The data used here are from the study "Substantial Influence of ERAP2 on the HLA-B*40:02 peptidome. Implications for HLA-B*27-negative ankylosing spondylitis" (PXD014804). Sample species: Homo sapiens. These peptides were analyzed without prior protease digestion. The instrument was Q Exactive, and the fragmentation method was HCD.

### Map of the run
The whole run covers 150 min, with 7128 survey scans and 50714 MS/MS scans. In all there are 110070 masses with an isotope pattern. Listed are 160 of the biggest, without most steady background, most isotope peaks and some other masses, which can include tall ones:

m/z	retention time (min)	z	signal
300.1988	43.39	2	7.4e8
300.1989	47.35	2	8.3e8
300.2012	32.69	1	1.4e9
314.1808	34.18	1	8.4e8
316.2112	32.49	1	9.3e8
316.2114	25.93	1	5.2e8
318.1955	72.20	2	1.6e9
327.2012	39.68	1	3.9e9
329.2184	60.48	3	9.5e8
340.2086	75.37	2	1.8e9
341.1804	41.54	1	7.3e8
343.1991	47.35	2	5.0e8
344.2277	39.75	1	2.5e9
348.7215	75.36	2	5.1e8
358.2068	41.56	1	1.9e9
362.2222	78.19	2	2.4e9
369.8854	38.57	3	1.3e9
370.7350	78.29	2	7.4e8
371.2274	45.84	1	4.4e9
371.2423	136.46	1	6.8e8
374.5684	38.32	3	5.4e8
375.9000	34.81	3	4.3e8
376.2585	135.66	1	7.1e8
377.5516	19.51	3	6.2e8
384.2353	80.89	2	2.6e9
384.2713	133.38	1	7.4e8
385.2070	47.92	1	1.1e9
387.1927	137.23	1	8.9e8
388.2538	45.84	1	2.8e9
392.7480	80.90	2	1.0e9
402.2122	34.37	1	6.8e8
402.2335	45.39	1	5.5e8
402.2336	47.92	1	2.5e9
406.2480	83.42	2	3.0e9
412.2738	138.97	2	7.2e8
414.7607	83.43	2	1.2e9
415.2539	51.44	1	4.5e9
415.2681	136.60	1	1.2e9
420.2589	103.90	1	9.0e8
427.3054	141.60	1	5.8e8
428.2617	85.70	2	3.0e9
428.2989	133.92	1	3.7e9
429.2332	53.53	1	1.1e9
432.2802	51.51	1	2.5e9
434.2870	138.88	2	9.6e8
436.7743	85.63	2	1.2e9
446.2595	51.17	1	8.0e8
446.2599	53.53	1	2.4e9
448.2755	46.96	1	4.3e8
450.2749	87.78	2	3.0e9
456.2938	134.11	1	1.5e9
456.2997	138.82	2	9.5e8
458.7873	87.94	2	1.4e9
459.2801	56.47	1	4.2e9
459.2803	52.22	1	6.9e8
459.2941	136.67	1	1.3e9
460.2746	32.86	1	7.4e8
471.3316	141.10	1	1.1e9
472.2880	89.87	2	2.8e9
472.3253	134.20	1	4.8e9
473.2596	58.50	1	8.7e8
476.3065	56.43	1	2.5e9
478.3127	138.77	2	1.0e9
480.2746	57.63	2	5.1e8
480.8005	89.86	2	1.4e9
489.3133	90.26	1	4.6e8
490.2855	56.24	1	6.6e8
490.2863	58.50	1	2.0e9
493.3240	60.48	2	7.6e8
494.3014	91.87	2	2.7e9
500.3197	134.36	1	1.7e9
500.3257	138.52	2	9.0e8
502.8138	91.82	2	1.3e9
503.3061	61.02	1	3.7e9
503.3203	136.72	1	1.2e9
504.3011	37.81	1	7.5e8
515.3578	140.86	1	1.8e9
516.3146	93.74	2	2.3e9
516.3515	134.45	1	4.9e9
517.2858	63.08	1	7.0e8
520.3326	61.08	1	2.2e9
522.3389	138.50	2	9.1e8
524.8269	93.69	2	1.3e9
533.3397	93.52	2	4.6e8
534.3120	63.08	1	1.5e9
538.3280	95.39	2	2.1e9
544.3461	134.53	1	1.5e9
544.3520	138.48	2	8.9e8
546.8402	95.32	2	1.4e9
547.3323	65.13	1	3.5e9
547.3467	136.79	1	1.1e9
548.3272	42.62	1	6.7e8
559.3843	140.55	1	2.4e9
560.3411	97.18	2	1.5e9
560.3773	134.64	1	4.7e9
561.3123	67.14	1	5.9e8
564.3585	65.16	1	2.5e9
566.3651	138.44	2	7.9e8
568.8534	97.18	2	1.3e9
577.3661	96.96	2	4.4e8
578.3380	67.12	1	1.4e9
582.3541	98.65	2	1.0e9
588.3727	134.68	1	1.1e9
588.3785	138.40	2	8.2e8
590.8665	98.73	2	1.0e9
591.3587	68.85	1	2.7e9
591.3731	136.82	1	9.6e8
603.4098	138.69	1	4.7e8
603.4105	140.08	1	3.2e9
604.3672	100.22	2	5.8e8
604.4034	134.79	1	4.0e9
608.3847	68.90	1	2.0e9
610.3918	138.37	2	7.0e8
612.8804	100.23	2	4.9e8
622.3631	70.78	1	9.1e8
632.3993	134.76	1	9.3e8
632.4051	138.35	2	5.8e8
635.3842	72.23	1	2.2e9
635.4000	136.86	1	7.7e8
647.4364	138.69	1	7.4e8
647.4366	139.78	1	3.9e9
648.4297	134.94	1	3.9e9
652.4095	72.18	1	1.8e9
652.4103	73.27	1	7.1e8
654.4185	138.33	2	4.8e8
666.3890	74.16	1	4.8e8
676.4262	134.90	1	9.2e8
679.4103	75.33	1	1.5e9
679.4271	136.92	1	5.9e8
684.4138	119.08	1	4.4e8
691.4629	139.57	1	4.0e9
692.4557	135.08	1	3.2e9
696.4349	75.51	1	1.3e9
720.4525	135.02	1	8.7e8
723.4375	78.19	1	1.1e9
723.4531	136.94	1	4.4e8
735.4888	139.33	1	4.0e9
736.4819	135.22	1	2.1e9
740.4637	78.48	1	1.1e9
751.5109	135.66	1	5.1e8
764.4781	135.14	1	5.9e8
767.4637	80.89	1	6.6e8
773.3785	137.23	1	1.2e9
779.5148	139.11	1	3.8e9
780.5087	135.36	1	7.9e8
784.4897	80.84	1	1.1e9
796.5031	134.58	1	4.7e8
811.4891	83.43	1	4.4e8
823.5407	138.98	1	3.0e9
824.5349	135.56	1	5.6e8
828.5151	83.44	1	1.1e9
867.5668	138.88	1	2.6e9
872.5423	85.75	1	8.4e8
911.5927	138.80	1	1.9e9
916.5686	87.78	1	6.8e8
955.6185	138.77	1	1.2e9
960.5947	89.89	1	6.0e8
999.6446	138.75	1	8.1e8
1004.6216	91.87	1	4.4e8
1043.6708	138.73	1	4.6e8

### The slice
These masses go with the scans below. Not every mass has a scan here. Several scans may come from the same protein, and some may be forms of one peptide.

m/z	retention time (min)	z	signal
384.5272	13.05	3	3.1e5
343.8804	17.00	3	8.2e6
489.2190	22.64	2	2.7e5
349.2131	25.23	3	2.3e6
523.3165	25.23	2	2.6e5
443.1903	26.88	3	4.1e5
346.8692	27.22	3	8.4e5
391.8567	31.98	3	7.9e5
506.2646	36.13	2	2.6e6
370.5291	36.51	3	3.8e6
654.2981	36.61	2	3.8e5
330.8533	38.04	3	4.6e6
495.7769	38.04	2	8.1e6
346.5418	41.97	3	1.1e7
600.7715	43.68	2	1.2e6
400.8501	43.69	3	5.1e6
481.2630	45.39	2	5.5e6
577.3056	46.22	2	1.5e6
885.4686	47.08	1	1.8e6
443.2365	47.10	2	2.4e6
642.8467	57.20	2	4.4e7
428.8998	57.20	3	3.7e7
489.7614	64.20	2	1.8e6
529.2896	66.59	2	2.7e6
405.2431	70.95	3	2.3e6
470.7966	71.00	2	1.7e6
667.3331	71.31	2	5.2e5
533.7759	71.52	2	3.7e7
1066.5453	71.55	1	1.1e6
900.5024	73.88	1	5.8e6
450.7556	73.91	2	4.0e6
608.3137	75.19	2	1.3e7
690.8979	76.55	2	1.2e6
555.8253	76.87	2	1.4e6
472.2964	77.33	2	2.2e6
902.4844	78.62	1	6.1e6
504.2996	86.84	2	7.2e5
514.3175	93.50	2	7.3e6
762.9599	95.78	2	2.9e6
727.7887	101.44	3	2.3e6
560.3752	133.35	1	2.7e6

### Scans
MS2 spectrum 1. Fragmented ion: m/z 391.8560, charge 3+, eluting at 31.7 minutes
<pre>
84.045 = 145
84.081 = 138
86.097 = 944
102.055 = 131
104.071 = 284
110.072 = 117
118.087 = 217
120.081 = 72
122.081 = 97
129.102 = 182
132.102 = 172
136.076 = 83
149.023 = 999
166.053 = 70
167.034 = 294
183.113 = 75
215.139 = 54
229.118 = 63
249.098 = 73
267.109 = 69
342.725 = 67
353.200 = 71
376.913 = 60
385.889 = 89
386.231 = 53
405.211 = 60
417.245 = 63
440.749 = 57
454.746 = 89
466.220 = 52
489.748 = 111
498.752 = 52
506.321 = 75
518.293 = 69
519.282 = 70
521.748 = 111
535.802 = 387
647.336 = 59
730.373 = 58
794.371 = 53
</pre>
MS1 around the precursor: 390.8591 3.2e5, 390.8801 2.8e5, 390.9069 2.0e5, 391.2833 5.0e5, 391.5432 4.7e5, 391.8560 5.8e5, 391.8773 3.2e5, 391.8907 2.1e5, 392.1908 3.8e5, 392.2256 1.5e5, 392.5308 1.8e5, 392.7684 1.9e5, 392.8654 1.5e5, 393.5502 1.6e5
Proposed peptides:
1. LEHM[Oxidation]ETERL, confident, 99%
From: Centromere-associated protein E (CENPE, Q02224)
Fragment assignments:
- 84.045: immonium E-H2O
- 86.097: immonium L/I
- 102.055: immonium E
- 110.072: immonium H
- 132.102: y(1)
- 215.139: a(2)
- 417.245: y(3)
- 466.220: y(7)^2
- 518.293: y(4)
- 647.336: y(5)
- 730.373: y(6)-CH4SO
- 794.371: y(6)

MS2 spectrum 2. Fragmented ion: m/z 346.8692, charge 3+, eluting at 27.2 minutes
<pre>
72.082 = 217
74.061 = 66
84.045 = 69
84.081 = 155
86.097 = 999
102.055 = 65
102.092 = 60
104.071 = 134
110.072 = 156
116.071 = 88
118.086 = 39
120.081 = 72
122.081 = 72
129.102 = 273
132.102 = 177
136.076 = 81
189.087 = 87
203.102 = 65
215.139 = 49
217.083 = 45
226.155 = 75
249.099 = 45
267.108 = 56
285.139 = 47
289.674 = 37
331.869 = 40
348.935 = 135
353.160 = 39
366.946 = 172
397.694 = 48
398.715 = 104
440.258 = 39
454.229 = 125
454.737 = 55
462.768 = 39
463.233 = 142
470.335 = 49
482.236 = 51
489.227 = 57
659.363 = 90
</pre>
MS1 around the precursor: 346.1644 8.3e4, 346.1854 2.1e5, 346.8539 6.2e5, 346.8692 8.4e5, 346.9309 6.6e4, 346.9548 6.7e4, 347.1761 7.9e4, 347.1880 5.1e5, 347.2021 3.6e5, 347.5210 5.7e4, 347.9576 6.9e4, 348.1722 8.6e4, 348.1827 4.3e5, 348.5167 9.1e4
Proposed peptides:
1. SEHKSPKLL, probable, 95%
From: Protein FAM161A (FAM161A, Q3B820)
Fragment assignments:
- 84.045: immonium E-H2O
- 84.081: immonium K-NH3
- 86.097: immonium L/I
- 102.055: immonium E
- 110.072: immonium H
- 132.102: y(1)
- 189.087: a(2)
- 217.083: b(2)
- 285.139: b(5)^2
- 470.335: y(4)
- 482.236: b(4)

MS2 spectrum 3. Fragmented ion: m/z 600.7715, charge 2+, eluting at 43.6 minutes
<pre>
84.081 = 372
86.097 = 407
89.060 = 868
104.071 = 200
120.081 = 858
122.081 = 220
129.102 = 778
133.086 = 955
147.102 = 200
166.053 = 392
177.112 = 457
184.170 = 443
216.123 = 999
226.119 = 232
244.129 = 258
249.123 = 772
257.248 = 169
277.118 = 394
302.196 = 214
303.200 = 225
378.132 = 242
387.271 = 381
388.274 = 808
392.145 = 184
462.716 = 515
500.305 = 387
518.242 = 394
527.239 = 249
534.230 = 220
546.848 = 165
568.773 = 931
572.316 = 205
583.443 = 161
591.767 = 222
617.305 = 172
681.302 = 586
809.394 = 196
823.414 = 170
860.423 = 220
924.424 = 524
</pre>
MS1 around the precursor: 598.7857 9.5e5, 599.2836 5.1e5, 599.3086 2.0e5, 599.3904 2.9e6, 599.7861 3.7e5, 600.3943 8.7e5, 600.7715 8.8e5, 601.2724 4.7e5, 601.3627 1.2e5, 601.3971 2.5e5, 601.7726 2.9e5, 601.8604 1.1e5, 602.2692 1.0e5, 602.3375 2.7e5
Proposed peptides:
1. FEDKFRPDM[Oxidation], confident, 99%
From: Proteasome subunit beta type-7 (PSMB7, Q99436)
Fragment assignments:
- 84.081: immonium K-NH3
- 120.081: immonium F
- 166.053: y(1)
- 249.123: a(2)
- 277.118: b(2)
- 378.132: y(3)
- 392.145: b(3)
- 462.716: y(7)^2
- 527.239: y(8)^2
- 534.230: y(4)
- 568.773: p-CH4SO^2
- 591.767: p-H2O^2
- 617.305: y(5)-CH4SO
- 681.302: y(5)
- 809.394: y(6)
- 823.414: b(6)
- 860.423: y(7)-CH4SO
- 924.424: y(7)

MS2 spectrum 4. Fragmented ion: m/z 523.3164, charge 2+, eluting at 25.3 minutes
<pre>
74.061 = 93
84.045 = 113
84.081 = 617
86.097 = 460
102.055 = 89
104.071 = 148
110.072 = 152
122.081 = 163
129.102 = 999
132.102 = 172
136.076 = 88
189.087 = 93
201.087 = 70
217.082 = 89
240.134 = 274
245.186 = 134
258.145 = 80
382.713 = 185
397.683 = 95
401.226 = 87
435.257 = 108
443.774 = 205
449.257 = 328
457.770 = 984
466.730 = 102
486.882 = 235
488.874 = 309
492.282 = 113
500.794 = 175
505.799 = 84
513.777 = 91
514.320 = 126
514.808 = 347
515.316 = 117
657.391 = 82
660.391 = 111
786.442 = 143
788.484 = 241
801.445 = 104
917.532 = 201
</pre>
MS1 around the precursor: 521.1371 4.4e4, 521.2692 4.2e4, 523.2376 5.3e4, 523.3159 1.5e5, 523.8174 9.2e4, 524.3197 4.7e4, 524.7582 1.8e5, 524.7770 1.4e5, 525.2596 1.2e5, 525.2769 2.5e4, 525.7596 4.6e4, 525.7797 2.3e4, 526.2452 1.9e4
Proposed peptides:
1. KEKSKEALL, confident, 99%
From: Protein FAM161A (FAM161A, Q3B820)
Fragment assignments:
- 84.045: immonium E-H2O
- 84.081: immonium K-NH3
- 86.097: immonium L/I
- 102.055: immonium E
- 132.102: y(1)
- 201.087: EA internal
- 240.134: b(2)-H2O
- 245.186: y(2)
- 258.145: b(2)
- 401.226: b(7)^2
- 449.257: b(8)-NH3^2
- 457.770: b(8)^2
- 514.808: p-NH3^2
- 660.391: y(6)
- 788.484: y(7)
- 801.445: b(7)
- 917.532: y(8)

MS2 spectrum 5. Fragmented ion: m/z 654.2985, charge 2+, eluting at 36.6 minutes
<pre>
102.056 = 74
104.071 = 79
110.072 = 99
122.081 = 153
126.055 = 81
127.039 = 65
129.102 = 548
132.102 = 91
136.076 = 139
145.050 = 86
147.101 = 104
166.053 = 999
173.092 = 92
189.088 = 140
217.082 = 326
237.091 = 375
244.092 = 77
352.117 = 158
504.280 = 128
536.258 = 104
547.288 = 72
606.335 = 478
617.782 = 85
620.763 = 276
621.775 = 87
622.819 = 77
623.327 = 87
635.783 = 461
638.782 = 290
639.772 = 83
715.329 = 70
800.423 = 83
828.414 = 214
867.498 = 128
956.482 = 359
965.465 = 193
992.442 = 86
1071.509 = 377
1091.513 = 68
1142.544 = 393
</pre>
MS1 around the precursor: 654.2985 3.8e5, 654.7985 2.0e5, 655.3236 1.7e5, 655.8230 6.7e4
Proposed peptides:
1. SEVERNLQDAM[Oxidation], confident, 99%
From: T-complex protein 1 subunit gamma (CCT3, P49368)
Fragment assignments:
- 102.056: immonium E
- 166.053: y(1)
- 173.092: y(2)-CH4SO
- 189.088: a(2)
- 217.082: b(2)
- 237.091: y(2)
- 244.092: QD internal
- 352.117: y(3)
- 536.258: b(9)^2
- 715.329: b(6)
- 800.423: a(7)
- 828.414: b(7)
- 956.482: b(8)
- 992.442: y(8)
- 1071.509: b(9)
- 1091.513: y(9)
- 1142.544: b(10)

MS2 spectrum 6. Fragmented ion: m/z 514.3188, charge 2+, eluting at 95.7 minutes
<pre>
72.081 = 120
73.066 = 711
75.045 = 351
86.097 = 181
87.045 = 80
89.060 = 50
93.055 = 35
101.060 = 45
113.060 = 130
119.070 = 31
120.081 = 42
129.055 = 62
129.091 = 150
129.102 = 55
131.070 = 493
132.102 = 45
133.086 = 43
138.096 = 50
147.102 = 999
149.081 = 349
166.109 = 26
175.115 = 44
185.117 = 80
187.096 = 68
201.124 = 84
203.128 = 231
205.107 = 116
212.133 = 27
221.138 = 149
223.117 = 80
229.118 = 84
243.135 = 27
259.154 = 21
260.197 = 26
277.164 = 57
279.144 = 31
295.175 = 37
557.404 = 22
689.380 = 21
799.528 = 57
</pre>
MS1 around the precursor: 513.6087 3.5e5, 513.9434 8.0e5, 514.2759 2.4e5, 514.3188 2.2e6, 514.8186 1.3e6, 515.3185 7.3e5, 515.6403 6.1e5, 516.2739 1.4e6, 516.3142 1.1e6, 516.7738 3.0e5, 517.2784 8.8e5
Proposed peptides:
1. VELELALKL, unlikely, 30%
From: Nuclear pore complex protein Nup88 (NUP88, Q99567), if the peptide is right
Fragment assignments:
- 72.081: immonium V
- 86.097: immonium L/I
- 132.102: y(1)
- 201.124: a(2)
- 229.118: b(2)
- 260.197: y(2)
- 557.404: y(5)
- 799.528: y(7)

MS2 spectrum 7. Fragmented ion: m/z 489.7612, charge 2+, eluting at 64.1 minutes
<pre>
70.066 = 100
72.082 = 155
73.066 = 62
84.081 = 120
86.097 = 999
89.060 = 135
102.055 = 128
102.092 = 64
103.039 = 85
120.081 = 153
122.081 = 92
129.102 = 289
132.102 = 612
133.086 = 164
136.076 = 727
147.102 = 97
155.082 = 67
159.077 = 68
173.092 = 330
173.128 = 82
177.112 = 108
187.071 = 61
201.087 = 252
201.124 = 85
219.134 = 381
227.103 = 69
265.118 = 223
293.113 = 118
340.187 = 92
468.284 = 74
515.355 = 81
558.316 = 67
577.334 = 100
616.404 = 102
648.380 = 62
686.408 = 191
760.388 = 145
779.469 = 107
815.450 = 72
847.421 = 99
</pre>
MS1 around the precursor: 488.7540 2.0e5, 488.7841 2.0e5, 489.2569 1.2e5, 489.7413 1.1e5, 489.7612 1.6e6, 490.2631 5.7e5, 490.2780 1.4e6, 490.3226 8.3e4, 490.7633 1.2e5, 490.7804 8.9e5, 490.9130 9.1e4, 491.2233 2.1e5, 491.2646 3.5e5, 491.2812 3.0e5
Proposed peptides:
1. YEKPELSL, confident, 98%
From: Protein transport protein Sec24D (SEC24D, O94855)
Fragment assignments:
- 70.066: immonium P
- 84.081: immonium K-NH3
- 86.097: immonium L/I
- 102.055: immonium E
- 132.102: y(1)
- 136.076: immonium Y
- 201.124: y(2)-H2O
- 219.134: y(2)
- 227.103: PE internal
- 265.118: a(2)
- 293.113: b(2)
- 340.187: PEL internal
- 468.284: KPEL internal
- 558.316: y(5)
- 686.408: y(6)
- 760.388: b(6)
- 815.450: y(7)
- 847.421: b(7)

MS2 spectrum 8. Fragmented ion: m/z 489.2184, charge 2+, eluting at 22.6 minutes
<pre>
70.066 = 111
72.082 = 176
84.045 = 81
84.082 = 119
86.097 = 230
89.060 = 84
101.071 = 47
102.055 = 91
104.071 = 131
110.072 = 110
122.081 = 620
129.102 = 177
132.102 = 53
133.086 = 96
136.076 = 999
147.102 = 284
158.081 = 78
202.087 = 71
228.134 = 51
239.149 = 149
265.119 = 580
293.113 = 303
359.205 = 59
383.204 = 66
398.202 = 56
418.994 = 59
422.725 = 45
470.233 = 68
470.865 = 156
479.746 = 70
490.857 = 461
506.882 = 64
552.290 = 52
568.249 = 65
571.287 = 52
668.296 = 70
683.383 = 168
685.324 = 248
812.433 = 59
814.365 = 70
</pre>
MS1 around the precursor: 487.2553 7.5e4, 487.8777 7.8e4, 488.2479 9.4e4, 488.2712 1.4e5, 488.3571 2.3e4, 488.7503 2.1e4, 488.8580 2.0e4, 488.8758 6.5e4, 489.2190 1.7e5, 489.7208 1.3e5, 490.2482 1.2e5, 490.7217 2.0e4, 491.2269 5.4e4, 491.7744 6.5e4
Proposed peptides:
1. YENTSHQV, confident, 99%
From: Formin-like protein 3 (FMNL3, Q8IVF7)
Fragment assignments:
- 72.082: immonium V
- 84.045: immonium E-H2O
- 101.071: immonium Q
- 102.055: immonium E
- 110.072: immonium H
- 136.076: immonium Y
- 228.134: y(2)-H2O
- 265.119: a(2)
- 293.113: b(2)
- 383.204: y(3)
- 470.233: y(4)
- 571.287: y(5)
- 668.296: y(6)-NH3
- 685.324: y(6)
- 814.365: y(7)

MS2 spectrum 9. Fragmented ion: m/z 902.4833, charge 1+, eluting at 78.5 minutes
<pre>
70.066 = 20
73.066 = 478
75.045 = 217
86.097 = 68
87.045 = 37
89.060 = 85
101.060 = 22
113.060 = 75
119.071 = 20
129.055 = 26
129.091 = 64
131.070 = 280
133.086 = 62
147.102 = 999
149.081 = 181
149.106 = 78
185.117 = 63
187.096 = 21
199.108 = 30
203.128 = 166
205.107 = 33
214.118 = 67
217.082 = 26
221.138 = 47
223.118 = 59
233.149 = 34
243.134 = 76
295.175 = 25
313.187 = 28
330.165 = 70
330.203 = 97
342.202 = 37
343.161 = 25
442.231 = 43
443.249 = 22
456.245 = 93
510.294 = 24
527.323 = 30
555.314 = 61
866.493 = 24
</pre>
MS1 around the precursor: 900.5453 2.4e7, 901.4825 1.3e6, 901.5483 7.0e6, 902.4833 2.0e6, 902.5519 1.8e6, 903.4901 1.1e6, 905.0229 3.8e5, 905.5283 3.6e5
Proposed peptides:
1. IEVNVSEL, possible, 50%
2. NDLLVSEL, possible, 40%
From: Ribosome biogenesis protein NSA2 homolog (NSA2, O95478), if the peptide is right
Fragment assignments (best match):
- 86.097: immonium L/I
- 243.134: b(2)
- 330.165: y(3)-H2O
- 342.202: b(3)
- 456.245: b(4)
- 555.314: b(5)

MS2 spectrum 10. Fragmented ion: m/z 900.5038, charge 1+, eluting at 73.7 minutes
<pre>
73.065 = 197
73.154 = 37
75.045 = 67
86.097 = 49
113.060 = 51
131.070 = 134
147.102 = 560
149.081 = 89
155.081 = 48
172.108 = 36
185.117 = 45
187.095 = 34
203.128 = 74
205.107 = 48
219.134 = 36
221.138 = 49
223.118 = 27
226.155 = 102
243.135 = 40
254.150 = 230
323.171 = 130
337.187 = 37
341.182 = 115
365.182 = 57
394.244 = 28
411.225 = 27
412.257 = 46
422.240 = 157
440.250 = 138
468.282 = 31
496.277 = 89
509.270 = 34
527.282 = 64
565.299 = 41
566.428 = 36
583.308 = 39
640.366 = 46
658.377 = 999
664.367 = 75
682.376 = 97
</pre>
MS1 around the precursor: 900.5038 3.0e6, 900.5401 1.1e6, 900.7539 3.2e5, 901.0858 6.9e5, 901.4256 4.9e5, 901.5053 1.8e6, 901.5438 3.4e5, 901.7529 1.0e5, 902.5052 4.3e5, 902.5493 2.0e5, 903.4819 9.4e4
Proposed peptides:
1. IEPGVSVSL, confident, 99%
From: Leucine--tRNA ligase, cytoplasmic (LARS1, Q9P2J5)
Fragment assignments:
- 86.097: immonium L/I
- 219.134: y(2)
- 243.135: b(2)
- 254.150: PGV internal
- 341.182: PGVS internal
- 440.250: PGVSV internal
- 468.282: a(5)
- 496.277: b(5)
- 527.282: PGVSVS internal
- 565.299: b(6)-H2O
- 583.308: b(6)
- 640.366: y(7)-H2O
- 658.377: y(7)
- 664.367: b(7)-H2O
- 682.376: b(7)

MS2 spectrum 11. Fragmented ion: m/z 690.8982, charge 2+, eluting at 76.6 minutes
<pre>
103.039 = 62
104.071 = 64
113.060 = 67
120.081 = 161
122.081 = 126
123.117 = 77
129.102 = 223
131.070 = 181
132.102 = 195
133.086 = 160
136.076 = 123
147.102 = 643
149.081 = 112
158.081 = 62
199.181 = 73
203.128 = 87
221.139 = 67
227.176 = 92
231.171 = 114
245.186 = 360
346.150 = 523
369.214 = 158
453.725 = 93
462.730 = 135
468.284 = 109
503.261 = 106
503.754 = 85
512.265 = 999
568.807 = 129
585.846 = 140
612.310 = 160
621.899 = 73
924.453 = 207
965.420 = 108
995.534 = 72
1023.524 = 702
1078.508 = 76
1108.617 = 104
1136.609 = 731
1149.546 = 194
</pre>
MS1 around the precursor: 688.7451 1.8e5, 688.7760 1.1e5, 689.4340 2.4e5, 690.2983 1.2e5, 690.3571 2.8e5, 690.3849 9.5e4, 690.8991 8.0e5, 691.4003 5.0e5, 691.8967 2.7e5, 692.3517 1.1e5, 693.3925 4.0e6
Proposed peptides:
1. REPQTPTNVIIL, probable, 90%
From: Nuclear pore complex protein Nup88 (NUP88, Q99567)
Fragment assignments:
- 132.102: y(1)
- 227.176: y(2)-H2O
- 245.186: y(2)
- 453.725: b(8)-H2O^2
- 462.730: b(8)^2
- 503.261: b(9)-H2O^2
- 503.754: b(9)-NH3^2
- 512.265: b(9)^2
- 568.807: b(10)^2
- 612.310: b(5)
- 924.453: b(8)
- 995.534: a(9)
- 1023.524: b(9)
- 1108.617: a(10)
- 1136.609: b(10)

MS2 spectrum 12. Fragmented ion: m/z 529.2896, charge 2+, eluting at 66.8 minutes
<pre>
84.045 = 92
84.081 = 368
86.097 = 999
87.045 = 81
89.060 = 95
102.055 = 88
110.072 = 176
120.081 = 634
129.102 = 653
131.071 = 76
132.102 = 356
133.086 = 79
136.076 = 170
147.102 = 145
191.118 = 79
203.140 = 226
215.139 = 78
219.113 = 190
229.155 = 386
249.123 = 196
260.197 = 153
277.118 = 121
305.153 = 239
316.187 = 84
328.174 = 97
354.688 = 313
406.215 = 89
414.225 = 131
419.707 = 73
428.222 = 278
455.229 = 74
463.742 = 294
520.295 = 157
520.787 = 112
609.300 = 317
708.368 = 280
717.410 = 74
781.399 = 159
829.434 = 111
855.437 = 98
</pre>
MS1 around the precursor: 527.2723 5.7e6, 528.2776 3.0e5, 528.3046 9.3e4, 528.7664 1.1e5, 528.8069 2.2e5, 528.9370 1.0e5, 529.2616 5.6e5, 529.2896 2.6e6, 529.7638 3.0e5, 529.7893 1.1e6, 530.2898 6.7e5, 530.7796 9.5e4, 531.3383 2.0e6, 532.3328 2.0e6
Proposed peptides:
1. KEDVHVFAL, confident, 99%
From: DNA-directed primase/polymerase protein (PRIMPOL, Q96LW4)
Fragment assignments:
- 84.045: immonium E-H2O
- 84.081: immonium K-NH3
- 86.097: immonium L/I
- 102.055: immonium E
- 110.072: immonium H
- 120.081: immonium F
- 132.102: y(1)
- 191.118: FA-CO internal
- 203.140: y(2)
- 219.113: FA internal
- 305.153: b(5)^2
- 354.688: b(6)^2
- 419.707: b(7)-NH3^2
- 428.222: b(7)^2
- 455.229: b(8)-NH3^2
- 463.742: b(8)^2
- 609.300: b(5)
- 708.368: b(6)
- 855.437: b(7)

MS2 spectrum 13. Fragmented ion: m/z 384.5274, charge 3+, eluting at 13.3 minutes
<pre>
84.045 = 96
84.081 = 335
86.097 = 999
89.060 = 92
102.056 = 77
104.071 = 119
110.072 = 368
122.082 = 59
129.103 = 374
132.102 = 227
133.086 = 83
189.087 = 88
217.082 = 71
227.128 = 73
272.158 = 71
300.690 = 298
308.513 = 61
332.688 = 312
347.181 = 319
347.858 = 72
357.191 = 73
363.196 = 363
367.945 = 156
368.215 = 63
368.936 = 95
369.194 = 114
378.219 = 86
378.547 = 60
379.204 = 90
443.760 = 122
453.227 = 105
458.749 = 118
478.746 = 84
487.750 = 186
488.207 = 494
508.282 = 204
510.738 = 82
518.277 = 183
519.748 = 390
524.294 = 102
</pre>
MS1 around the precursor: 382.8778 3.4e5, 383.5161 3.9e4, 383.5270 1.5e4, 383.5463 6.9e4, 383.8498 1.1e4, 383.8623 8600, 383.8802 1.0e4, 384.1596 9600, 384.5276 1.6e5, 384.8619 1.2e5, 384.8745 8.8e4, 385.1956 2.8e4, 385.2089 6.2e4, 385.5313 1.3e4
Proposed peptides:
1. SERDM[Oxidation]KKEL, likely, 65%
From: Nuclear pore complex protein Nup88 (NUP88, Q99567), if the peptide is right
Fragment assignments:
- 84.045: immonium E-H2O
- 84.081: immonium K-NH3
- 86.097: immonium L/I
- 102.056: immonium E
- 132.102: y(1)
- 189.087: a(2)
- 217.082: b(2)
- 300.690: y(5)-CH4SO^2
- 332.688: y(5)^2
- 363.196: p-CH4SO^3
- 488.207: b(4)
- 510.738: b(8)^2

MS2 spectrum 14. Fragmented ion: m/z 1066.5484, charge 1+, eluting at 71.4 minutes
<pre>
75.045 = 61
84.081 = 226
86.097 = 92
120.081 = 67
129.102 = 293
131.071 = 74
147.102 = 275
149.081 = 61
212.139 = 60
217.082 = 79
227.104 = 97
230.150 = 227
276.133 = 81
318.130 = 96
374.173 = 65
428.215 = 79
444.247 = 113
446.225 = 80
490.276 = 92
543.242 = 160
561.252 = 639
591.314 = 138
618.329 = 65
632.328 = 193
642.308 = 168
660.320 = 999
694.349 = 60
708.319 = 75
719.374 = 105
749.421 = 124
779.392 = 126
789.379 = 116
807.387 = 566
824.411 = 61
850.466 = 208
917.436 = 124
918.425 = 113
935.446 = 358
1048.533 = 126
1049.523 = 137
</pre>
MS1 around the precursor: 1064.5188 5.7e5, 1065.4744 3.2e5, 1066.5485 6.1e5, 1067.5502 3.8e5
Proposed peptides:
1. SETKDVFQL, probable, 90%
From: Meiotic nuclear division protein 1 homolog (MND1, Q9BWT6)
Fragment assignments:
- 84.081: immonium K-NH3
- 86.097: immonium L/I
- 120.081: immonium F
- 212.139: TK-H2O internal
- 217.082: b(2)
- 230.150: TK internal
- 276.133: FQ internal
- 318.130: b(3)
- 428.215: b(4)-H2O
- 444.247: TKDV internal
- 446.225: b(4)
- 543.242: b(5)-H2O
- 561.252: b(5)
- 632.328: a(6)
- 642.308: b(6)-H2O
- 660.320: b(6)
- 749.421: y(6)
- 779.392: a(7)
- 789.379: b(7)-H2O
- 807.387: b(7)
- 850.466: y(7)
- 917.436: b(8)-H2O
- 918.425: b(8)-NH3
- 935.446: b(8)
- 1048.533: p-H2O
- 1049.523: p-NH3

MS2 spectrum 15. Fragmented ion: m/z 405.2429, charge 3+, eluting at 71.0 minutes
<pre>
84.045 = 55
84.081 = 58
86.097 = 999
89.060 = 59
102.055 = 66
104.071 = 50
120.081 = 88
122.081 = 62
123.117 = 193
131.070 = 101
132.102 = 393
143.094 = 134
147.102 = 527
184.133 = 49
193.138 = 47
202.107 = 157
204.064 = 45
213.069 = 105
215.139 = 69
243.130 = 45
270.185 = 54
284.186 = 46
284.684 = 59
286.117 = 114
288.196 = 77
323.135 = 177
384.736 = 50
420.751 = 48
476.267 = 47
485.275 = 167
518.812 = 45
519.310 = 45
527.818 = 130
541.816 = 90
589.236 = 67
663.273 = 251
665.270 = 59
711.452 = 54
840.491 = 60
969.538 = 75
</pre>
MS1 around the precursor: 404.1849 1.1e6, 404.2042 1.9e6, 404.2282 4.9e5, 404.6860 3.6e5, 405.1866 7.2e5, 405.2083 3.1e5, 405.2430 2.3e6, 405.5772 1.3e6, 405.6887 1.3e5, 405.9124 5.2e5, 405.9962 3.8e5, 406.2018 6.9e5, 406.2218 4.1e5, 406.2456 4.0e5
Proposed peptides:
1. LERKAIEELL, confident, 99%
From: Protein POLR1D, isoform 2 (POLR1D, P0DPB5)
Fragment assignments:
- 84.045: immonium E-H2O
- 84.081: immonium K-NH3
- 86.097: immonium L/I
- 102.055: immonium E
- 132.102: y(1)
- 215.139: a(2)
- 243.130: b(2)
- 420.751: b(7)^2
- 476.267: b(8)-H2O^2
- 485.275: b(8)^2
- 541.816: b(9)^2
- 711.452: b(6)
- 840.491: b(7)
- 969.538: b(8)

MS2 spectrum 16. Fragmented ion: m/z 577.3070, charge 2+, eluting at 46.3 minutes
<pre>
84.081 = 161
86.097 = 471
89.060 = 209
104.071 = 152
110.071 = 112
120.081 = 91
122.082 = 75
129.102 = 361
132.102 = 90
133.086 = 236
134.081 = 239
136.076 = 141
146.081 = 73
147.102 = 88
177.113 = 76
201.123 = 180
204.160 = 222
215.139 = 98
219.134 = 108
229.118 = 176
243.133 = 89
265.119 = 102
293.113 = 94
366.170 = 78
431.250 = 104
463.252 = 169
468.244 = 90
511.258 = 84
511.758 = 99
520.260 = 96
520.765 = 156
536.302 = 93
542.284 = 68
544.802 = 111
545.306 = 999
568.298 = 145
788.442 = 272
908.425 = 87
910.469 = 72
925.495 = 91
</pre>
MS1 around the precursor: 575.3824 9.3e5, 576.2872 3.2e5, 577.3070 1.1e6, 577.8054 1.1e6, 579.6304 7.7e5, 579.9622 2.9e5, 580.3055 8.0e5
Proposed peptides:
1. VEFRAGKM[Oxidation]SL, probable, 90%
From: Proteasomal ubiquitin receptor ADRM1 (ADRM1, Q16186)
Fragment assignments:
- 84.081: immonium K-NH3
- 86.097: immonium L/I
- 120.081: immonium F
- 132.102: y(1)
- 201.123: a(2)
- 219.134: y(2)
- 229.118: b(2)
- 366.170: y(3)
- 431.250: y(8)-CH4SO^2
- 463.252: y(8)^2
- 468.244: b(8)^2
- 511.758: b(9)^2
- 545.306: p-CH4SO^2
- 568.298: p-H2O^2
- 788.442: b(7)
- 925.495: y(8)

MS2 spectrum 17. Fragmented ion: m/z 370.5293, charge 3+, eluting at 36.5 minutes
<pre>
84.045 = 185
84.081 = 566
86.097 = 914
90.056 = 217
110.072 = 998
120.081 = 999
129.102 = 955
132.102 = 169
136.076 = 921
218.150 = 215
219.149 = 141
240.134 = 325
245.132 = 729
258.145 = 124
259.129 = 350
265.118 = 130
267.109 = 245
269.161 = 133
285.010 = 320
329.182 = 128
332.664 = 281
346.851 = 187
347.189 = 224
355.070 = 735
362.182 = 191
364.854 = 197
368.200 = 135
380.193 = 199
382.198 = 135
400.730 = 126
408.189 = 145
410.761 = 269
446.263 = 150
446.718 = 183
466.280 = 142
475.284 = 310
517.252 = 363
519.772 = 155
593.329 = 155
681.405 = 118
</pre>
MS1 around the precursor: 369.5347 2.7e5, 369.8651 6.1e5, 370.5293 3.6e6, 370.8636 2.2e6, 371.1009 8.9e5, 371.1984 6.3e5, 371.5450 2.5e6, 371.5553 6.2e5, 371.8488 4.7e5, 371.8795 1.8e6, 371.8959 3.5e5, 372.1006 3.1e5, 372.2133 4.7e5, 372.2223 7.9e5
Proposed peptides:
1. HELHFVEKA, confident, 99%
From: Formin-like protein 3 (FMNL3, Q8IVF7)
Fragment assignments:
- 84.045: immonium E-H2O
- 84.081: immonium K-NH3
- 86.097: immonium L/I
- 90.056: y(1)
- 110.072: immonium H
- 120.081: immonium F
- 218.150: y(2)
- 240.134: EK-H2O internal
- 258.145: EK internal
- 259.129: b(4)^2
- 267.109: b(2)
- 329.182: y(3)-H2O
- 332.664: b(5)^2
- 347.189: y(3)
- 362.182: b(3)-H2O
- 364.854: p-NH3^3
- 380.193: b(3)
- 382.198: b(6)^2
- 446.263: y(4)
- 446.718: b(7)^2
- 517.252: b(4)
- 593.329: y(5)

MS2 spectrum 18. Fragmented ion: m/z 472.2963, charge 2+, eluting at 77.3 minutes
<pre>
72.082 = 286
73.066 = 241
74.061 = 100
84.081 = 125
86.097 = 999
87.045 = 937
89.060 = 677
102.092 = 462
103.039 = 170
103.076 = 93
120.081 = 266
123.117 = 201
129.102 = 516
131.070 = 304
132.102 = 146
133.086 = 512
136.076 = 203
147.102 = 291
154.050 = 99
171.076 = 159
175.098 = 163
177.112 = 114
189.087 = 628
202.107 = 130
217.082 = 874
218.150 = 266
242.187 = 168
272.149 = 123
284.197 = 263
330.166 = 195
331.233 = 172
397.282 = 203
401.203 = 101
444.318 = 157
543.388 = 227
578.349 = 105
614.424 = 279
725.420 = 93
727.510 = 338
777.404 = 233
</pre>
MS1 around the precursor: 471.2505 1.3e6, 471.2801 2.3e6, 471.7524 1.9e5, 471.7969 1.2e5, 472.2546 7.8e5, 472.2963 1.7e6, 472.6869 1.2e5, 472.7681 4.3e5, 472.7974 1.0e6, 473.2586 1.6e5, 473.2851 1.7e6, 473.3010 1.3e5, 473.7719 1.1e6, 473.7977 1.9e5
Proposed peptides:
1. SELAVILKA, confident, 99%
From: BRCA1-associated RING domain protein 1 (BARD1, Q99728)
Fragment assignments:
- 72.082: immonium V
- 84.081: immonium K-NH3
- 86.097: immonium L/I
- 189.087: a(2)
- 217.082: b(2)
- 218.150: y(2)
- 284.197: LAV internal
- 330.166: b(3)
- 331.233: y(3)
- 397.282: LAVI internal
- 401.203: b(4)
- 444.318: y(4)
- 543.388: y(5)
- 614.424: y(6)
- 727.510: y(7)

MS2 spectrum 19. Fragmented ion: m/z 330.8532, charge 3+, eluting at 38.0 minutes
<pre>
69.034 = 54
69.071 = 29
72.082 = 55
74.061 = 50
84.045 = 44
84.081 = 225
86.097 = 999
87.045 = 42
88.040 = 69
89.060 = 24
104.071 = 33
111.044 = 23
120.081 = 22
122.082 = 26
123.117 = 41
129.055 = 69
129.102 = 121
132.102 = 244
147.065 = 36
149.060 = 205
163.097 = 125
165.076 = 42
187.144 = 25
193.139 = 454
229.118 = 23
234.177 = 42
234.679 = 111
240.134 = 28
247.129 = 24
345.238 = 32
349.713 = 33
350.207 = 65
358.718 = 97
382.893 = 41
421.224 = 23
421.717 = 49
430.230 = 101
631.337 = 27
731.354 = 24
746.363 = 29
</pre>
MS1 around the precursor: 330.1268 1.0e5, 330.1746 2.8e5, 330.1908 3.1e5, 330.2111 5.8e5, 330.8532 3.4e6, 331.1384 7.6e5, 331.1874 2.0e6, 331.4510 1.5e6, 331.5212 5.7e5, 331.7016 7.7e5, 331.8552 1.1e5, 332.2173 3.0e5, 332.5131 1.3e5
Proposed peptides:
1. KEKGSTLDL, probable, 90%
From: Stearoyl-CoA desaturase (SCD, O00767)
Fragment assignments:
- 74.061: immonium T
- 84.045: immonium E-H2O
- 84.081: immonium K-NH3
- 86.097: immonium L/I
- 88.040: immonium D
- 132.102: y(1)
- 229.118: y(2)-H2O
- 240.134: b(2)-H2O
- 247.129: y(2)
- 421.224: b(8)-H2O^2
- 421.717: b(8)-NH3^2
- 430.230: b(8)^2
- 631.337: b(6)

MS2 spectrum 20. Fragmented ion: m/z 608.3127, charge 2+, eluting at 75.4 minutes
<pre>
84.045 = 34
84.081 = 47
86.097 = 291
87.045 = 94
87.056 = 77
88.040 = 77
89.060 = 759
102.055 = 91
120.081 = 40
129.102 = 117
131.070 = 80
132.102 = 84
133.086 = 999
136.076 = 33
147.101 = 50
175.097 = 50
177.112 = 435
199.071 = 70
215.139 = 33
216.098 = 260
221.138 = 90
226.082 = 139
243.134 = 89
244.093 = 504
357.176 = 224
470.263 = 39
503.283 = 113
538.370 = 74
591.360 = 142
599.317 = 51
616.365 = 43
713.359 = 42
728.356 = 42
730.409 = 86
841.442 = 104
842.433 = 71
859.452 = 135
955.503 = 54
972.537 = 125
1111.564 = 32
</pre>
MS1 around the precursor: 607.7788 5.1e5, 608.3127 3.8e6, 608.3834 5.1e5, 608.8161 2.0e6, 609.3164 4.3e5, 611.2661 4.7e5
Proposed peptides:
1. NEIENLKNEL, confident, 99%
From: Centromere-associated protein E (CENPE, Q02224)
Fragment assignments:
- 84.045: immonium E-H2O
- 84.081: immonium K-NH3
- 86.097: immonium L/I
- 87.056: a(1)
- 102.055: immonium E
- 132.102: y(1)
- 216.098: a(2)
- 226.082: b(2)-H2O
- 243.134: y(2)-H2O
- 244.093: b(2)
- 357.176: b(3)
- 470.263: IENL internal
- 503.283: y(4)
- 616.365: y(5)
- 730.409: y(6)
- 841.442: b(7)
- 842.433: y(7)-NH3
- 859.452: y(7)
- 972.537: y(8)

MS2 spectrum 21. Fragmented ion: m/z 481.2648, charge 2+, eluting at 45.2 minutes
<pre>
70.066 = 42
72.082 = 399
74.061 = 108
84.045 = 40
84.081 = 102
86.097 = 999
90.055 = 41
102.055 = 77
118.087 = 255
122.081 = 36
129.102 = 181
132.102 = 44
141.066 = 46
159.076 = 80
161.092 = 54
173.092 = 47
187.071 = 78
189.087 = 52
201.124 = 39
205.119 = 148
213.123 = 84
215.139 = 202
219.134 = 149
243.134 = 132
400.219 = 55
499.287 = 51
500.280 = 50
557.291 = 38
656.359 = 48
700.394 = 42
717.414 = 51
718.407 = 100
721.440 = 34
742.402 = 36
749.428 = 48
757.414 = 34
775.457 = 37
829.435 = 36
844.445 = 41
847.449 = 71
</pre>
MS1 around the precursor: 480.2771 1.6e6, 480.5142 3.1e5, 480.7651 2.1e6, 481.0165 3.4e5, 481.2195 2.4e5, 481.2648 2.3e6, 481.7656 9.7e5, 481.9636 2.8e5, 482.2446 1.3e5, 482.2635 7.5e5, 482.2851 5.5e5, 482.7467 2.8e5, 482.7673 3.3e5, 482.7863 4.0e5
Proposed peptides:
1. GEEKIVTSV, confident, 98%
From: Biorientation of chromosomes in cell division protein 1-like 1 (BOD1L1, Q8NFC6)
Fragment assignments:
- 72.082: immonium V
- 74.061: immonium T
- 84.045: immonium E-H2O
- 84.081: immonium K-NH3
- 86.097: immonium L/I
- 102.055: immonium E
- 118.087: y(1)
- 159.076: a(2)
- 161.092: TS-CO internal
- 187.071: b(2)
- 189.087: TS internal
- 201.124: VT internal
- 205.119: y(2)
- 557.291: b(5)
- 656.359: b(6)
- 757.414: b(7)
- 775.457: y(7)
- 844.445: b(8)

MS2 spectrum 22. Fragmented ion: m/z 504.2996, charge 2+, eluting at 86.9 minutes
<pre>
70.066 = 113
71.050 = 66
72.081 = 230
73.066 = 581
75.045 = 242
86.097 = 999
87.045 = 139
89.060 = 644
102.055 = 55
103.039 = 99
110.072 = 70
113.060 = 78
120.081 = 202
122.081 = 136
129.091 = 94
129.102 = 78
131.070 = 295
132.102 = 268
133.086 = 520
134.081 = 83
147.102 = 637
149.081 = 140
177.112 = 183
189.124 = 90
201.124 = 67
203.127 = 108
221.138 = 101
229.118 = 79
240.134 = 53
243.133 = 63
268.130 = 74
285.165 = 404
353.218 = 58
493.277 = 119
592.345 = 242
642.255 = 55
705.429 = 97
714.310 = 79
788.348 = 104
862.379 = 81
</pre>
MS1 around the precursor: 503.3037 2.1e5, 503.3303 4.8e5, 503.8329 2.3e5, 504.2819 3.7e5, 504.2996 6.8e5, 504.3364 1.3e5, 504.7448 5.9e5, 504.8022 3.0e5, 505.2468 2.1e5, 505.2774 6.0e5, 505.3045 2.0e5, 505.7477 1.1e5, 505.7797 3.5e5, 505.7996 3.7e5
Proposed peptides:
1. LLHEVLNGL, probable, 85%
Fragment assignments:
- 72.081: immonium V
- 86.097: immonium L/I
- 102.055: immonium E
- 110.072: immonium H
- 132.102: y(1)
- 189.124: y(2)
- 353.218: b(6)^2
- 493.277: b(4)
- 592.345: b(5)
- 705.429: b(6)

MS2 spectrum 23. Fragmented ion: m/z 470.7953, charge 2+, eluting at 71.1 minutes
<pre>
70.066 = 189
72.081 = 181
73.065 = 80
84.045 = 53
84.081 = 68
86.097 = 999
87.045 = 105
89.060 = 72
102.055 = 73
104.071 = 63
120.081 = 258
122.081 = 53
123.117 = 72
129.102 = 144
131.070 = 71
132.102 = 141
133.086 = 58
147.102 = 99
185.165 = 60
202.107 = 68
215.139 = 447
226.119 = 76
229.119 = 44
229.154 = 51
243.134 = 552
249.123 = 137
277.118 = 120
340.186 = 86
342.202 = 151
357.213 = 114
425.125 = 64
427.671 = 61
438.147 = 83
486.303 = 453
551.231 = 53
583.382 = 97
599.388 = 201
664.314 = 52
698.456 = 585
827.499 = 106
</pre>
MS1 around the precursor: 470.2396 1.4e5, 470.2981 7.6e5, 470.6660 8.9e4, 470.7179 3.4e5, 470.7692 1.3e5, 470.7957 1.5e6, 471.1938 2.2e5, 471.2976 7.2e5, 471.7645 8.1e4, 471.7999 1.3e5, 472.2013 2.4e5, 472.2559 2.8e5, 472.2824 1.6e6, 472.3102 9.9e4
Proposed peptides:
1. LEVIPRTL, confident, 99%
From: T-complex protein 1 subunit gamma (CCT3, P49368)
Fragment assignments:
- 70.066: immonium P
- 72.081: immonium V
- 84.045: immonium E-H2O
- 86.097: immonium L/I
- 102.055: immonium E
- 132.102: y(1)
- 215.139: a(2)
- 229.119: EV internal
- 243.134: b(2)
- 342.202: b(3)
- 486.303: y(4)
- 599.388: y(5)
- 698.456: y(6)
- 827.499: y(7)

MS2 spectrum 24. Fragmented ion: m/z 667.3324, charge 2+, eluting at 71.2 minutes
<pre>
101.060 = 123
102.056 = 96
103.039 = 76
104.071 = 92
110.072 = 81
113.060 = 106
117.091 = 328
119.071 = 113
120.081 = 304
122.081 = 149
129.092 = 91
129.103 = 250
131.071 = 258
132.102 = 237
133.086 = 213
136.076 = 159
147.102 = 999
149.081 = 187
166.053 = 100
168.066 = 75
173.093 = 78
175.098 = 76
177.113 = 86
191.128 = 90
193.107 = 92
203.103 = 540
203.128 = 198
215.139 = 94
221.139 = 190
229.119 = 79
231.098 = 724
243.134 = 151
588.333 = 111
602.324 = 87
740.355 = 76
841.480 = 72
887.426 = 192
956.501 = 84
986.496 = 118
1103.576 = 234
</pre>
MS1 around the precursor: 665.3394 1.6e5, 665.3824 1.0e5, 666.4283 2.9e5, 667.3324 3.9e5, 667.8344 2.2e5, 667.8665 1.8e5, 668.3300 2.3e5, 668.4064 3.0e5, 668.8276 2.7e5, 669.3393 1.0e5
Proposed peptides:
1. TEFDSTVTHVVV, probable, 90%
From: BRCA1-associated RING domain protein 1 (BARD1, Q99728)
Fragment assignments:
- 102.056: immonium E
- 110.072: immonium H
- 120.081: immonium F
- 203.103: a(2)
- 231.098: b(2)
- 841.480: y(8)
- 956.501: y(9)
- 1103.576: y(10)

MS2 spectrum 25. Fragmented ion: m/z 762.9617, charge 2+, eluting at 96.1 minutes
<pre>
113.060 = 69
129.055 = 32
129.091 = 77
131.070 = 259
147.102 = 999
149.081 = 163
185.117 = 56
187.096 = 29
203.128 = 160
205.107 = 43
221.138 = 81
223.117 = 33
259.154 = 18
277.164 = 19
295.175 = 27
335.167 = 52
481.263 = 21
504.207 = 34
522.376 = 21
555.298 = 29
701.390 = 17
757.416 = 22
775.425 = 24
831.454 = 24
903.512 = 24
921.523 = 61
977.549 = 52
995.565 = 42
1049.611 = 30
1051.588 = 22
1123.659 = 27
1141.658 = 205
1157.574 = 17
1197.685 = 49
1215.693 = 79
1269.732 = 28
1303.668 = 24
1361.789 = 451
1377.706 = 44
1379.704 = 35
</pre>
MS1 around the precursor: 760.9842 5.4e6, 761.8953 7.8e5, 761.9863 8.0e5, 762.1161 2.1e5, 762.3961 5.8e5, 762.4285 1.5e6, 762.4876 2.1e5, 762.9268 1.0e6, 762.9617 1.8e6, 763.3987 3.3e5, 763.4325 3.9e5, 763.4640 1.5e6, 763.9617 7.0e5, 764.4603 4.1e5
Proposed peptides: no reliable match

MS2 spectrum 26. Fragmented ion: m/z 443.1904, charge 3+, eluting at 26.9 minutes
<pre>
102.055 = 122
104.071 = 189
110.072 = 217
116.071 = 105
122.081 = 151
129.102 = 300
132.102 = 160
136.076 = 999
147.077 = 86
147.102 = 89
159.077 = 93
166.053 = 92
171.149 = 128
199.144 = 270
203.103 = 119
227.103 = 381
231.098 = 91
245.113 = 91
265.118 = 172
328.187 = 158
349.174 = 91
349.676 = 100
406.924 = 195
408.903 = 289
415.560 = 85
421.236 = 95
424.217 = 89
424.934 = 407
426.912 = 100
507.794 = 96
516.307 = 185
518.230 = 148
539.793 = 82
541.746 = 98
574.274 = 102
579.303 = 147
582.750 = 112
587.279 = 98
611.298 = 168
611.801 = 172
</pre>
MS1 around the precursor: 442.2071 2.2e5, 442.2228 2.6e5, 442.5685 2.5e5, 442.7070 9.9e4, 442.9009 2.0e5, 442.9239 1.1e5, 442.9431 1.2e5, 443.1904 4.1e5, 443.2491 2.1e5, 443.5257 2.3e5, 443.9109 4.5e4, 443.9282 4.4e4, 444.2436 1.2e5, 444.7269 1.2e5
Proposed peptides:
1. YEM[Oxidation]DSSSRSHL, probable, 90%
From: SH2B adapter protein 3 (SH2B3, Q9UQQ2)
Fragment assignments:
- 102.055: immonium E
- 110.072: immonium H
- 132.102: y(1)
- 136.076: immonium Y
- 265.118: a(2)
- 518.230: y(9)^2
- 582.750: y(10)^2

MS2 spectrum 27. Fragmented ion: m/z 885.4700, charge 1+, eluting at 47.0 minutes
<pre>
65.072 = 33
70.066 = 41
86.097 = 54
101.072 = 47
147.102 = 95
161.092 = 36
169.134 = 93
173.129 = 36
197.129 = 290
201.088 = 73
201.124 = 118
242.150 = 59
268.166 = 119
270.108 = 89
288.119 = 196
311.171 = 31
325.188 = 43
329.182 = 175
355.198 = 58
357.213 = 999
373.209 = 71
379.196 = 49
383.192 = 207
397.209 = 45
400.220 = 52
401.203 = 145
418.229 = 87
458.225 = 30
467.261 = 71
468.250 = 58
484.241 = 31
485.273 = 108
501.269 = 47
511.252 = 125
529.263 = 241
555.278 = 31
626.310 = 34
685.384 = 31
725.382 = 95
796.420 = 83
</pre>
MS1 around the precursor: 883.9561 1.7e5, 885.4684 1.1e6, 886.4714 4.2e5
Proposed peptides:
1. AESLQPVAA, confident, 99%
From: Biorientation of chromosomes in cell division protein 1-like 1 (BOD1L1, Q8NFC6)
Fragment assignments:
- 70.066: immonium P
- 86.097: immonium L/I
- 101.072: immonium Q
- 161.092: y(2)
- 169.134: PV-CO internal
- 173.129: SL-CO internal
- 197.129: PV internal
- 201.088: b(2)
- 201.124: SL internal
- 242.150: y(3)-H2O
- 268.166: PVA internal
- 288.119: b(3)
- 311.171: SLQ-H2O internal
- 325.188: QPV internal
- 329.182: SLQ internal
- 357.213: y(4)
- 373.209: a(4)
- 383.192: b(4)-H2O
- 401.203: b(4)
- 458.225: ESLQ internal
- 468.250: y(5)-NH3
- 485.273: y(5)
- 501.269: a(5)
- 511.252: b(5)-H2O
- 529.263: b(5)
- 626.310: b(6)
- 685.384: y(7)
- 725.382: b(7)
- 796.420: b(8)

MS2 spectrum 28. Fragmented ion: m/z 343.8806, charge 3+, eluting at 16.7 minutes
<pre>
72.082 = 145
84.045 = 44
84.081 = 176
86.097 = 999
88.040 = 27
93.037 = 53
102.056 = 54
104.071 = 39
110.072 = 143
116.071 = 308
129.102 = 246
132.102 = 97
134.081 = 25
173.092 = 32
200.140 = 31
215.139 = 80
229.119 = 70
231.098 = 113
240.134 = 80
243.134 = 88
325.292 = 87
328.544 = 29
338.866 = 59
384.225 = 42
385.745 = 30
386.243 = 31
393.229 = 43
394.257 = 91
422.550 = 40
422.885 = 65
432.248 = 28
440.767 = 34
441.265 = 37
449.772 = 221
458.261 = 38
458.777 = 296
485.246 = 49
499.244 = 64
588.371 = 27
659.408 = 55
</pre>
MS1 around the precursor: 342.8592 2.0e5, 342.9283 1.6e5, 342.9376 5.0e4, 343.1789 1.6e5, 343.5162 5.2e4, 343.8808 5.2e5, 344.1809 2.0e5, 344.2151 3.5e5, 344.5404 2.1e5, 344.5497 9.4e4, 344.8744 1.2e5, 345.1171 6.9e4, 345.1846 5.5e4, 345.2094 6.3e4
Proposed peptides:
1. LEKAKAKEL, possible, 50%
2. IEKAQLKSL, possible, 45%
3. LEKEKAAKL, unlikely, 5%
From: Large ribosomal subunit protein eL8 (RPL7A, P62424), if the peptide is right
Fragment assignments (best match):
- 84.045: immonium E-H2O
- 84.081: immonium K-NH3
- 86.097: immonium L/I
- 102.056: immonium E
- 132.102: y(1)
- 200.140: KA internal
- 215.139: a(2)
- 243.134: b(2)
- 385.745: y(7)-NH3^2
- 394.257: y(7)^2
- 440.767: b(8)-H2O^2
- 441.265: b(8)-H2O^2 13C
- 449.772: b(8)^2
- 458.777: y(8)^2
- 588.371: y(5)
- 659.408: y(6)

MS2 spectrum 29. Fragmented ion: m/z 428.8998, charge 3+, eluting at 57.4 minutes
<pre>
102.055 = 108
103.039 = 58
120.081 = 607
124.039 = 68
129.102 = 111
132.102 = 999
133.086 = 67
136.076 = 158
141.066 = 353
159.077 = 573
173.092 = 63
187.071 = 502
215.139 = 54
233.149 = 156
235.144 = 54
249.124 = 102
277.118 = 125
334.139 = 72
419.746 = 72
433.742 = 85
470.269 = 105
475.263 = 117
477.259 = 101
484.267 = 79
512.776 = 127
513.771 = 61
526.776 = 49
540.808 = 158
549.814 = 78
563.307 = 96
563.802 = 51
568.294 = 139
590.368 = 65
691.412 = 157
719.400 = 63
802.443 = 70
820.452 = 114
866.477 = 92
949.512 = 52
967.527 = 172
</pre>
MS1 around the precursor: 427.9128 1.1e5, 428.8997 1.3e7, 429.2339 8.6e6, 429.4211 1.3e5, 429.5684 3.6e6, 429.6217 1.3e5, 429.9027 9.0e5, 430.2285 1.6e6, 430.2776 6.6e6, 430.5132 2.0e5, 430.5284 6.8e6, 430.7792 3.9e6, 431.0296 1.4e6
Proposed peptides:
1. GEFEKKYVATL, probable, 90%
From: GTP-binding nuclear protein Ran (RAN, P62826)
Fragment assignments:
- 102.055: immonium E
- 120.081: immonium F
- 132.102: y(1)
- 136.076: immonium Y
- 159.077: a(2)
- 173.092: AT internal
- 187.071: b(2)
- 215.139: y(2)-H2O
- 233.149: y(2)
- 249.124: EF-CO internal
- 277.118: EF internal
- 334.139: b(3)
- 526.776: b(9)^2
- 540.808: y(9)-H2O^2
- 549.814: y(9)^2
- 568.294: b(10)-H2O^2

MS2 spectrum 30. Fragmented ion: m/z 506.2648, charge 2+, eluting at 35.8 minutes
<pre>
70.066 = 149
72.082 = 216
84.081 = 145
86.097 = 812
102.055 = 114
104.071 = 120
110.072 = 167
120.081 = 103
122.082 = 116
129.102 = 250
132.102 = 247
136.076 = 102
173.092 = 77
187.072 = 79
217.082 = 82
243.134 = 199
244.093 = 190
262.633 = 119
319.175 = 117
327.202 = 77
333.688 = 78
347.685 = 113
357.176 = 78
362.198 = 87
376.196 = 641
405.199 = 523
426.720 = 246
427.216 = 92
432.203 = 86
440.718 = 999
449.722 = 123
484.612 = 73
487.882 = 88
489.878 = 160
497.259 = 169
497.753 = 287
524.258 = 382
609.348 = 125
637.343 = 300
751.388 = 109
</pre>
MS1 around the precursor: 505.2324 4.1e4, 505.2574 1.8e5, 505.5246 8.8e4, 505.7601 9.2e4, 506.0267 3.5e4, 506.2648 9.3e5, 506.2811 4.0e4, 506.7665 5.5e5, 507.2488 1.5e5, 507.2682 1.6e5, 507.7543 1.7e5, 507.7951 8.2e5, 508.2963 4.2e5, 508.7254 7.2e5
Proposed peptides:
1. RETHLNEL, probable, 95%
From: SAM and SH3 domain-containing protein 3 (SASH3, O75995)
Fragment assignments:
- 86.097: immonium L/I
- 102.055: immonium E
- 110.072: immonium H
- 132.102: y(1)
- 243.134: y(2)-H2O
- 244.093: NE internal
- 262.633: b(4)^2
- 319.175: b(5)^2
- 357.176: y(3)-H2O
- 376.196: b(6)^2
- 432.203: b(7)-NH3^2
- 440.718: b(7)^2
- 497.259: p-H2O^2
- 497.753: p-NH3^2
- 524.258: b(4)
- 609.348: a(5)
- 637.343: b(5)
- 751.388: b(6)

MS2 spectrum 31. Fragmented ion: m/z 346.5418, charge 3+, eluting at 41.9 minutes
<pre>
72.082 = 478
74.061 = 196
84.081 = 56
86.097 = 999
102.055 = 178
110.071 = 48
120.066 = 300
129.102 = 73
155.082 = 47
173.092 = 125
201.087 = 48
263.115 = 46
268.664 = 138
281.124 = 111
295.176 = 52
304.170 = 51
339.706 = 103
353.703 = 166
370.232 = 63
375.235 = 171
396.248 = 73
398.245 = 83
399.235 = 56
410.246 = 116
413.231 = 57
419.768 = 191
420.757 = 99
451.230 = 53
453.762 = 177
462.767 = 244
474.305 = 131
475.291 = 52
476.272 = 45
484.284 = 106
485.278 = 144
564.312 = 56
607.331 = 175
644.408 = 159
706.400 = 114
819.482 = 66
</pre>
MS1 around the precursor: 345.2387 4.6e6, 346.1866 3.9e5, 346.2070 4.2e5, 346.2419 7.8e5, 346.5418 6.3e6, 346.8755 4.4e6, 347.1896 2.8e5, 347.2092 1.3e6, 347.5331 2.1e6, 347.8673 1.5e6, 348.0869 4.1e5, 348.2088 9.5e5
Proposed peptides:
1. LEAHRIVSI, confident, 98%
From: Immediate early response gene 5 protein (IER5, Q5VY09)
Fragment assignments:
- 72.082: immonium V
- 86.097: immonium L/I
- 102.055: immonium E
- 110.071: immonium H
- 173.092: EA-CO internal
- 201.087: EA internal
- 304.170: b(5)^2
- 398.245: y(7)^2
- 410.246: b(7)^2
- 451.230: b(4)
- 453.762: b(8)^2
- 462.767: y(8)^2
- 607.331: b(5)
- 819.482: b(7)

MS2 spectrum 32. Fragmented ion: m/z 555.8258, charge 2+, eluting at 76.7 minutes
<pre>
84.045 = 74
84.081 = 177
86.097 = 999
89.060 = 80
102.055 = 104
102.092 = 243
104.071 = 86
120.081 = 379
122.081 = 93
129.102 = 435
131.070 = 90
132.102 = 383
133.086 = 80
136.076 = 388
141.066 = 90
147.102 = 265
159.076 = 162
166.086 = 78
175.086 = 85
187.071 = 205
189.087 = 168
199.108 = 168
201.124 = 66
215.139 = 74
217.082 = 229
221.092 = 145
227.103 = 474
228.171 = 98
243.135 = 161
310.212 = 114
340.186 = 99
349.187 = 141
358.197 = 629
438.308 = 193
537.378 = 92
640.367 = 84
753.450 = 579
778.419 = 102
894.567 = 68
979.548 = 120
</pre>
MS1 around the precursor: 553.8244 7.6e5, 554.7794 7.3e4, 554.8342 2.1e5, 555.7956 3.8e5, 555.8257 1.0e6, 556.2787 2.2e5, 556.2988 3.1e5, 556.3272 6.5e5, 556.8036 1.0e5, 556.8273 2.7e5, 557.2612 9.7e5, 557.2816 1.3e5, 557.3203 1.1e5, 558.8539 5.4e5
Proposed peptides:
1. SEVKPVLPEL, probable, 90%
From: WASH complex subunit 2A (WASHC2A, Q641Q2) (or a close relative)
Fragment assignments:
- 84.045: immonium E-H2O
- 84.081: immonium K-NH3
- 86.097: immonium L/I
- 102.055: immonium E
- 132.102: y(1)
- 189.087: a(2)
- 199.108: PE-CO internal
- 217.082: b(2)
- 227.103: PE internal
- 228.171: VK internal
- 243.135: y(2)-H2O
- 310.212: PVL internal
- 340.186: y(3)-H2O
- 358.197: y(3)
- 438.308: KPVL internal
- 640.367: b(6)
- 753.450: b(7)
- 894.567: y(8)
- 979.548: b(9)

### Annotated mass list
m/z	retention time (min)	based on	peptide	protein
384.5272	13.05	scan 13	SERDM[Oxidation]KKEL (uncertain)	NUP88, if the peptide is right
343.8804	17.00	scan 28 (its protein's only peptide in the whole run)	LEKAKAKEL (only a guess)	RPL7A, if the peptide is right (rests on one peptide)
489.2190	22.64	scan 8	YENTSHQV	FMNL3
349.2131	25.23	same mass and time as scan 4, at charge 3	KEKSKEALL	FAM161A
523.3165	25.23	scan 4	KEKSKEALL	FAM161A
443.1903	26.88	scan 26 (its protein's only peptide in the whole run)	YEM[Oxidation]DSSSRSHL	SH2B3 (rests on one peptide)
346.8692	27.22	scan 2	SEHKSPKLL	FAM161A
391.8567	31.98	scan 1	LEHM[Oxidation]ETERL	CENPE
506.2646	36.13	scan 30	RETHLNEL	SASH3
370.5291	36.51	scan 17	HELHFVEKA	FMNL3
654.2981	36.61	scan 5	SEVERNLQDAM[Oxidation]	CCT3
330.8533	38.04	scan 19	KEKGSTLDL	SCD
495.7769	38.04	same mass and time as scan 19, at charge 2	KEKGSTLDL	SCD
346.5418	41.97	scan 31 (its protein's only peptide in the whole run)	LEAHRIVSI	IER5 (rests on one peptide)
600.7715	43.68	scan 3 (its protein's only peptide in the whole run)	FEDKFRPDM[Oxidation]	PSMB7 (rests on one peptide)
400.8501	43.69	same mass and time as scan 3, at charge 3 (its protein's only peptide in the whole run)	FEDKFRPDM[Oxidation]	PSMB7 (rests on one peptide)
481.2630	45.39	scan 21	GEEKIVTSV	BOD1L1
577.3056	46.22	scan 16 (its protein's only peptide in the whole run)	VEFRAGKM[Oxidation]SL	ADRM1 (rests on one peptide)
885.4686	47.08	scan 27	AESLQPVAA	BOD1L1
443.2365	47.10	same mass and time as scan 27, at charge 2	AESLQPVAA	BOD1L1
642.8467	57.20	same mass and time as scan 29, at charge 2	GEFEKKYVATL	RAN
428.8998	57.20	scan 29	GEFEKKYVATL	RAN
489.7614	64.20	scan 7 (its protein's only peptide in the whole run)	YEKPELSL	SEC24D (rests on one peptide)
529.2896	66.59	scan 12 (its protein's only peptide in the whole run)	KEDVHVFAL	PRIMPOL (rests on one peptide)
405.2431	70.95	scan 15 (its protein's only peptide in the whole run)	LERKAIEELL	POLR1D (rests on one peptide)
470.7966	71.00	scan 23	LEVIPRTL	CCT3
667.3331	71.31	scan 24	TEFDSTVTHVVV	BARD1
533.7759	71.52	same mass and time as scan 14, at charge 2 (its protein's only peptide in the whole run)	SETKDVFQL	MND1 (rests on one peptide)
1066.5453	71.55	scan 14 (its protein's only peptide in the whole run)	SETKDVFQL	MND1 (rests on one peptide)
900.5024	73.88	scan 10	IEPGVSVSL	LARS1
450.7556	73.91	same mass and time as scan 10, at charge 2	IEPGVSVSL	LARS1
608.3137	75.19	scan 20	NEIENLKNEL	CENPE
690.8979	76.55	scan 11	REPQTPTNVIIL	NUP88
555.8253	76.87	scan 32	SEVKPVLPEL	WASHC2A (or a close relative)
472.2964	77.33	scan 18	SELAVILKA	BARD1
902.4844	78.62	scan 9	IEVNVSEL (only a guess)	NSA2, if the peptide is right
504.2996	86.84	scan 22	LLHEVLNGL	-
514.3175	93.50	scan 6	VELELALKL (only a guess)	NUP88, if the peptide is right
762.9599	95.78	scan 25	unassigned	-
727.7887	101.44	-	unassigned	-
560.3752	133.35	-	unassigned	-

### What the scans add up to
- Scans 1 and 20: 2 peptides of Centromere-associated protein E (CENPE, Q02224). These scans cover residues 1158-1167 and 1174-1182 of its 2701 residues.
- Scans 2 and 4: 2 peptides of Protein FAM161A (FAM161A, Q3B820). These scans cover residues 311-319 and 443-451 of its 660 residues.
- Scans 5 and 23: 2 peptides of T-complex protein 1 subunit gamma (CCT3, P49368). These scans cover residues 385-395 and 444-451 of its 545 residues.
- Scans 8 and 17: 2 peptides of Formin-like protein 3 (FMNL3, Q8IVF7). These scans cover residues 444-451 and 828-836 of its 1028 residues.
- Scans 18 and 24: 2 peptides of BRCA1-associated RING domain protein 1 (BARD1, Q99728). These scans cover residues 586-594 and 598-609 of its 777 residues.
- Scans 21 and 27: 2 peptides of Biorientation of chromosomes in cell division protein 1-like 1 (BOD1L1, Q8NFC6). These scans cover residues 2165-2173 and 2936-2944 of its 3051 residues.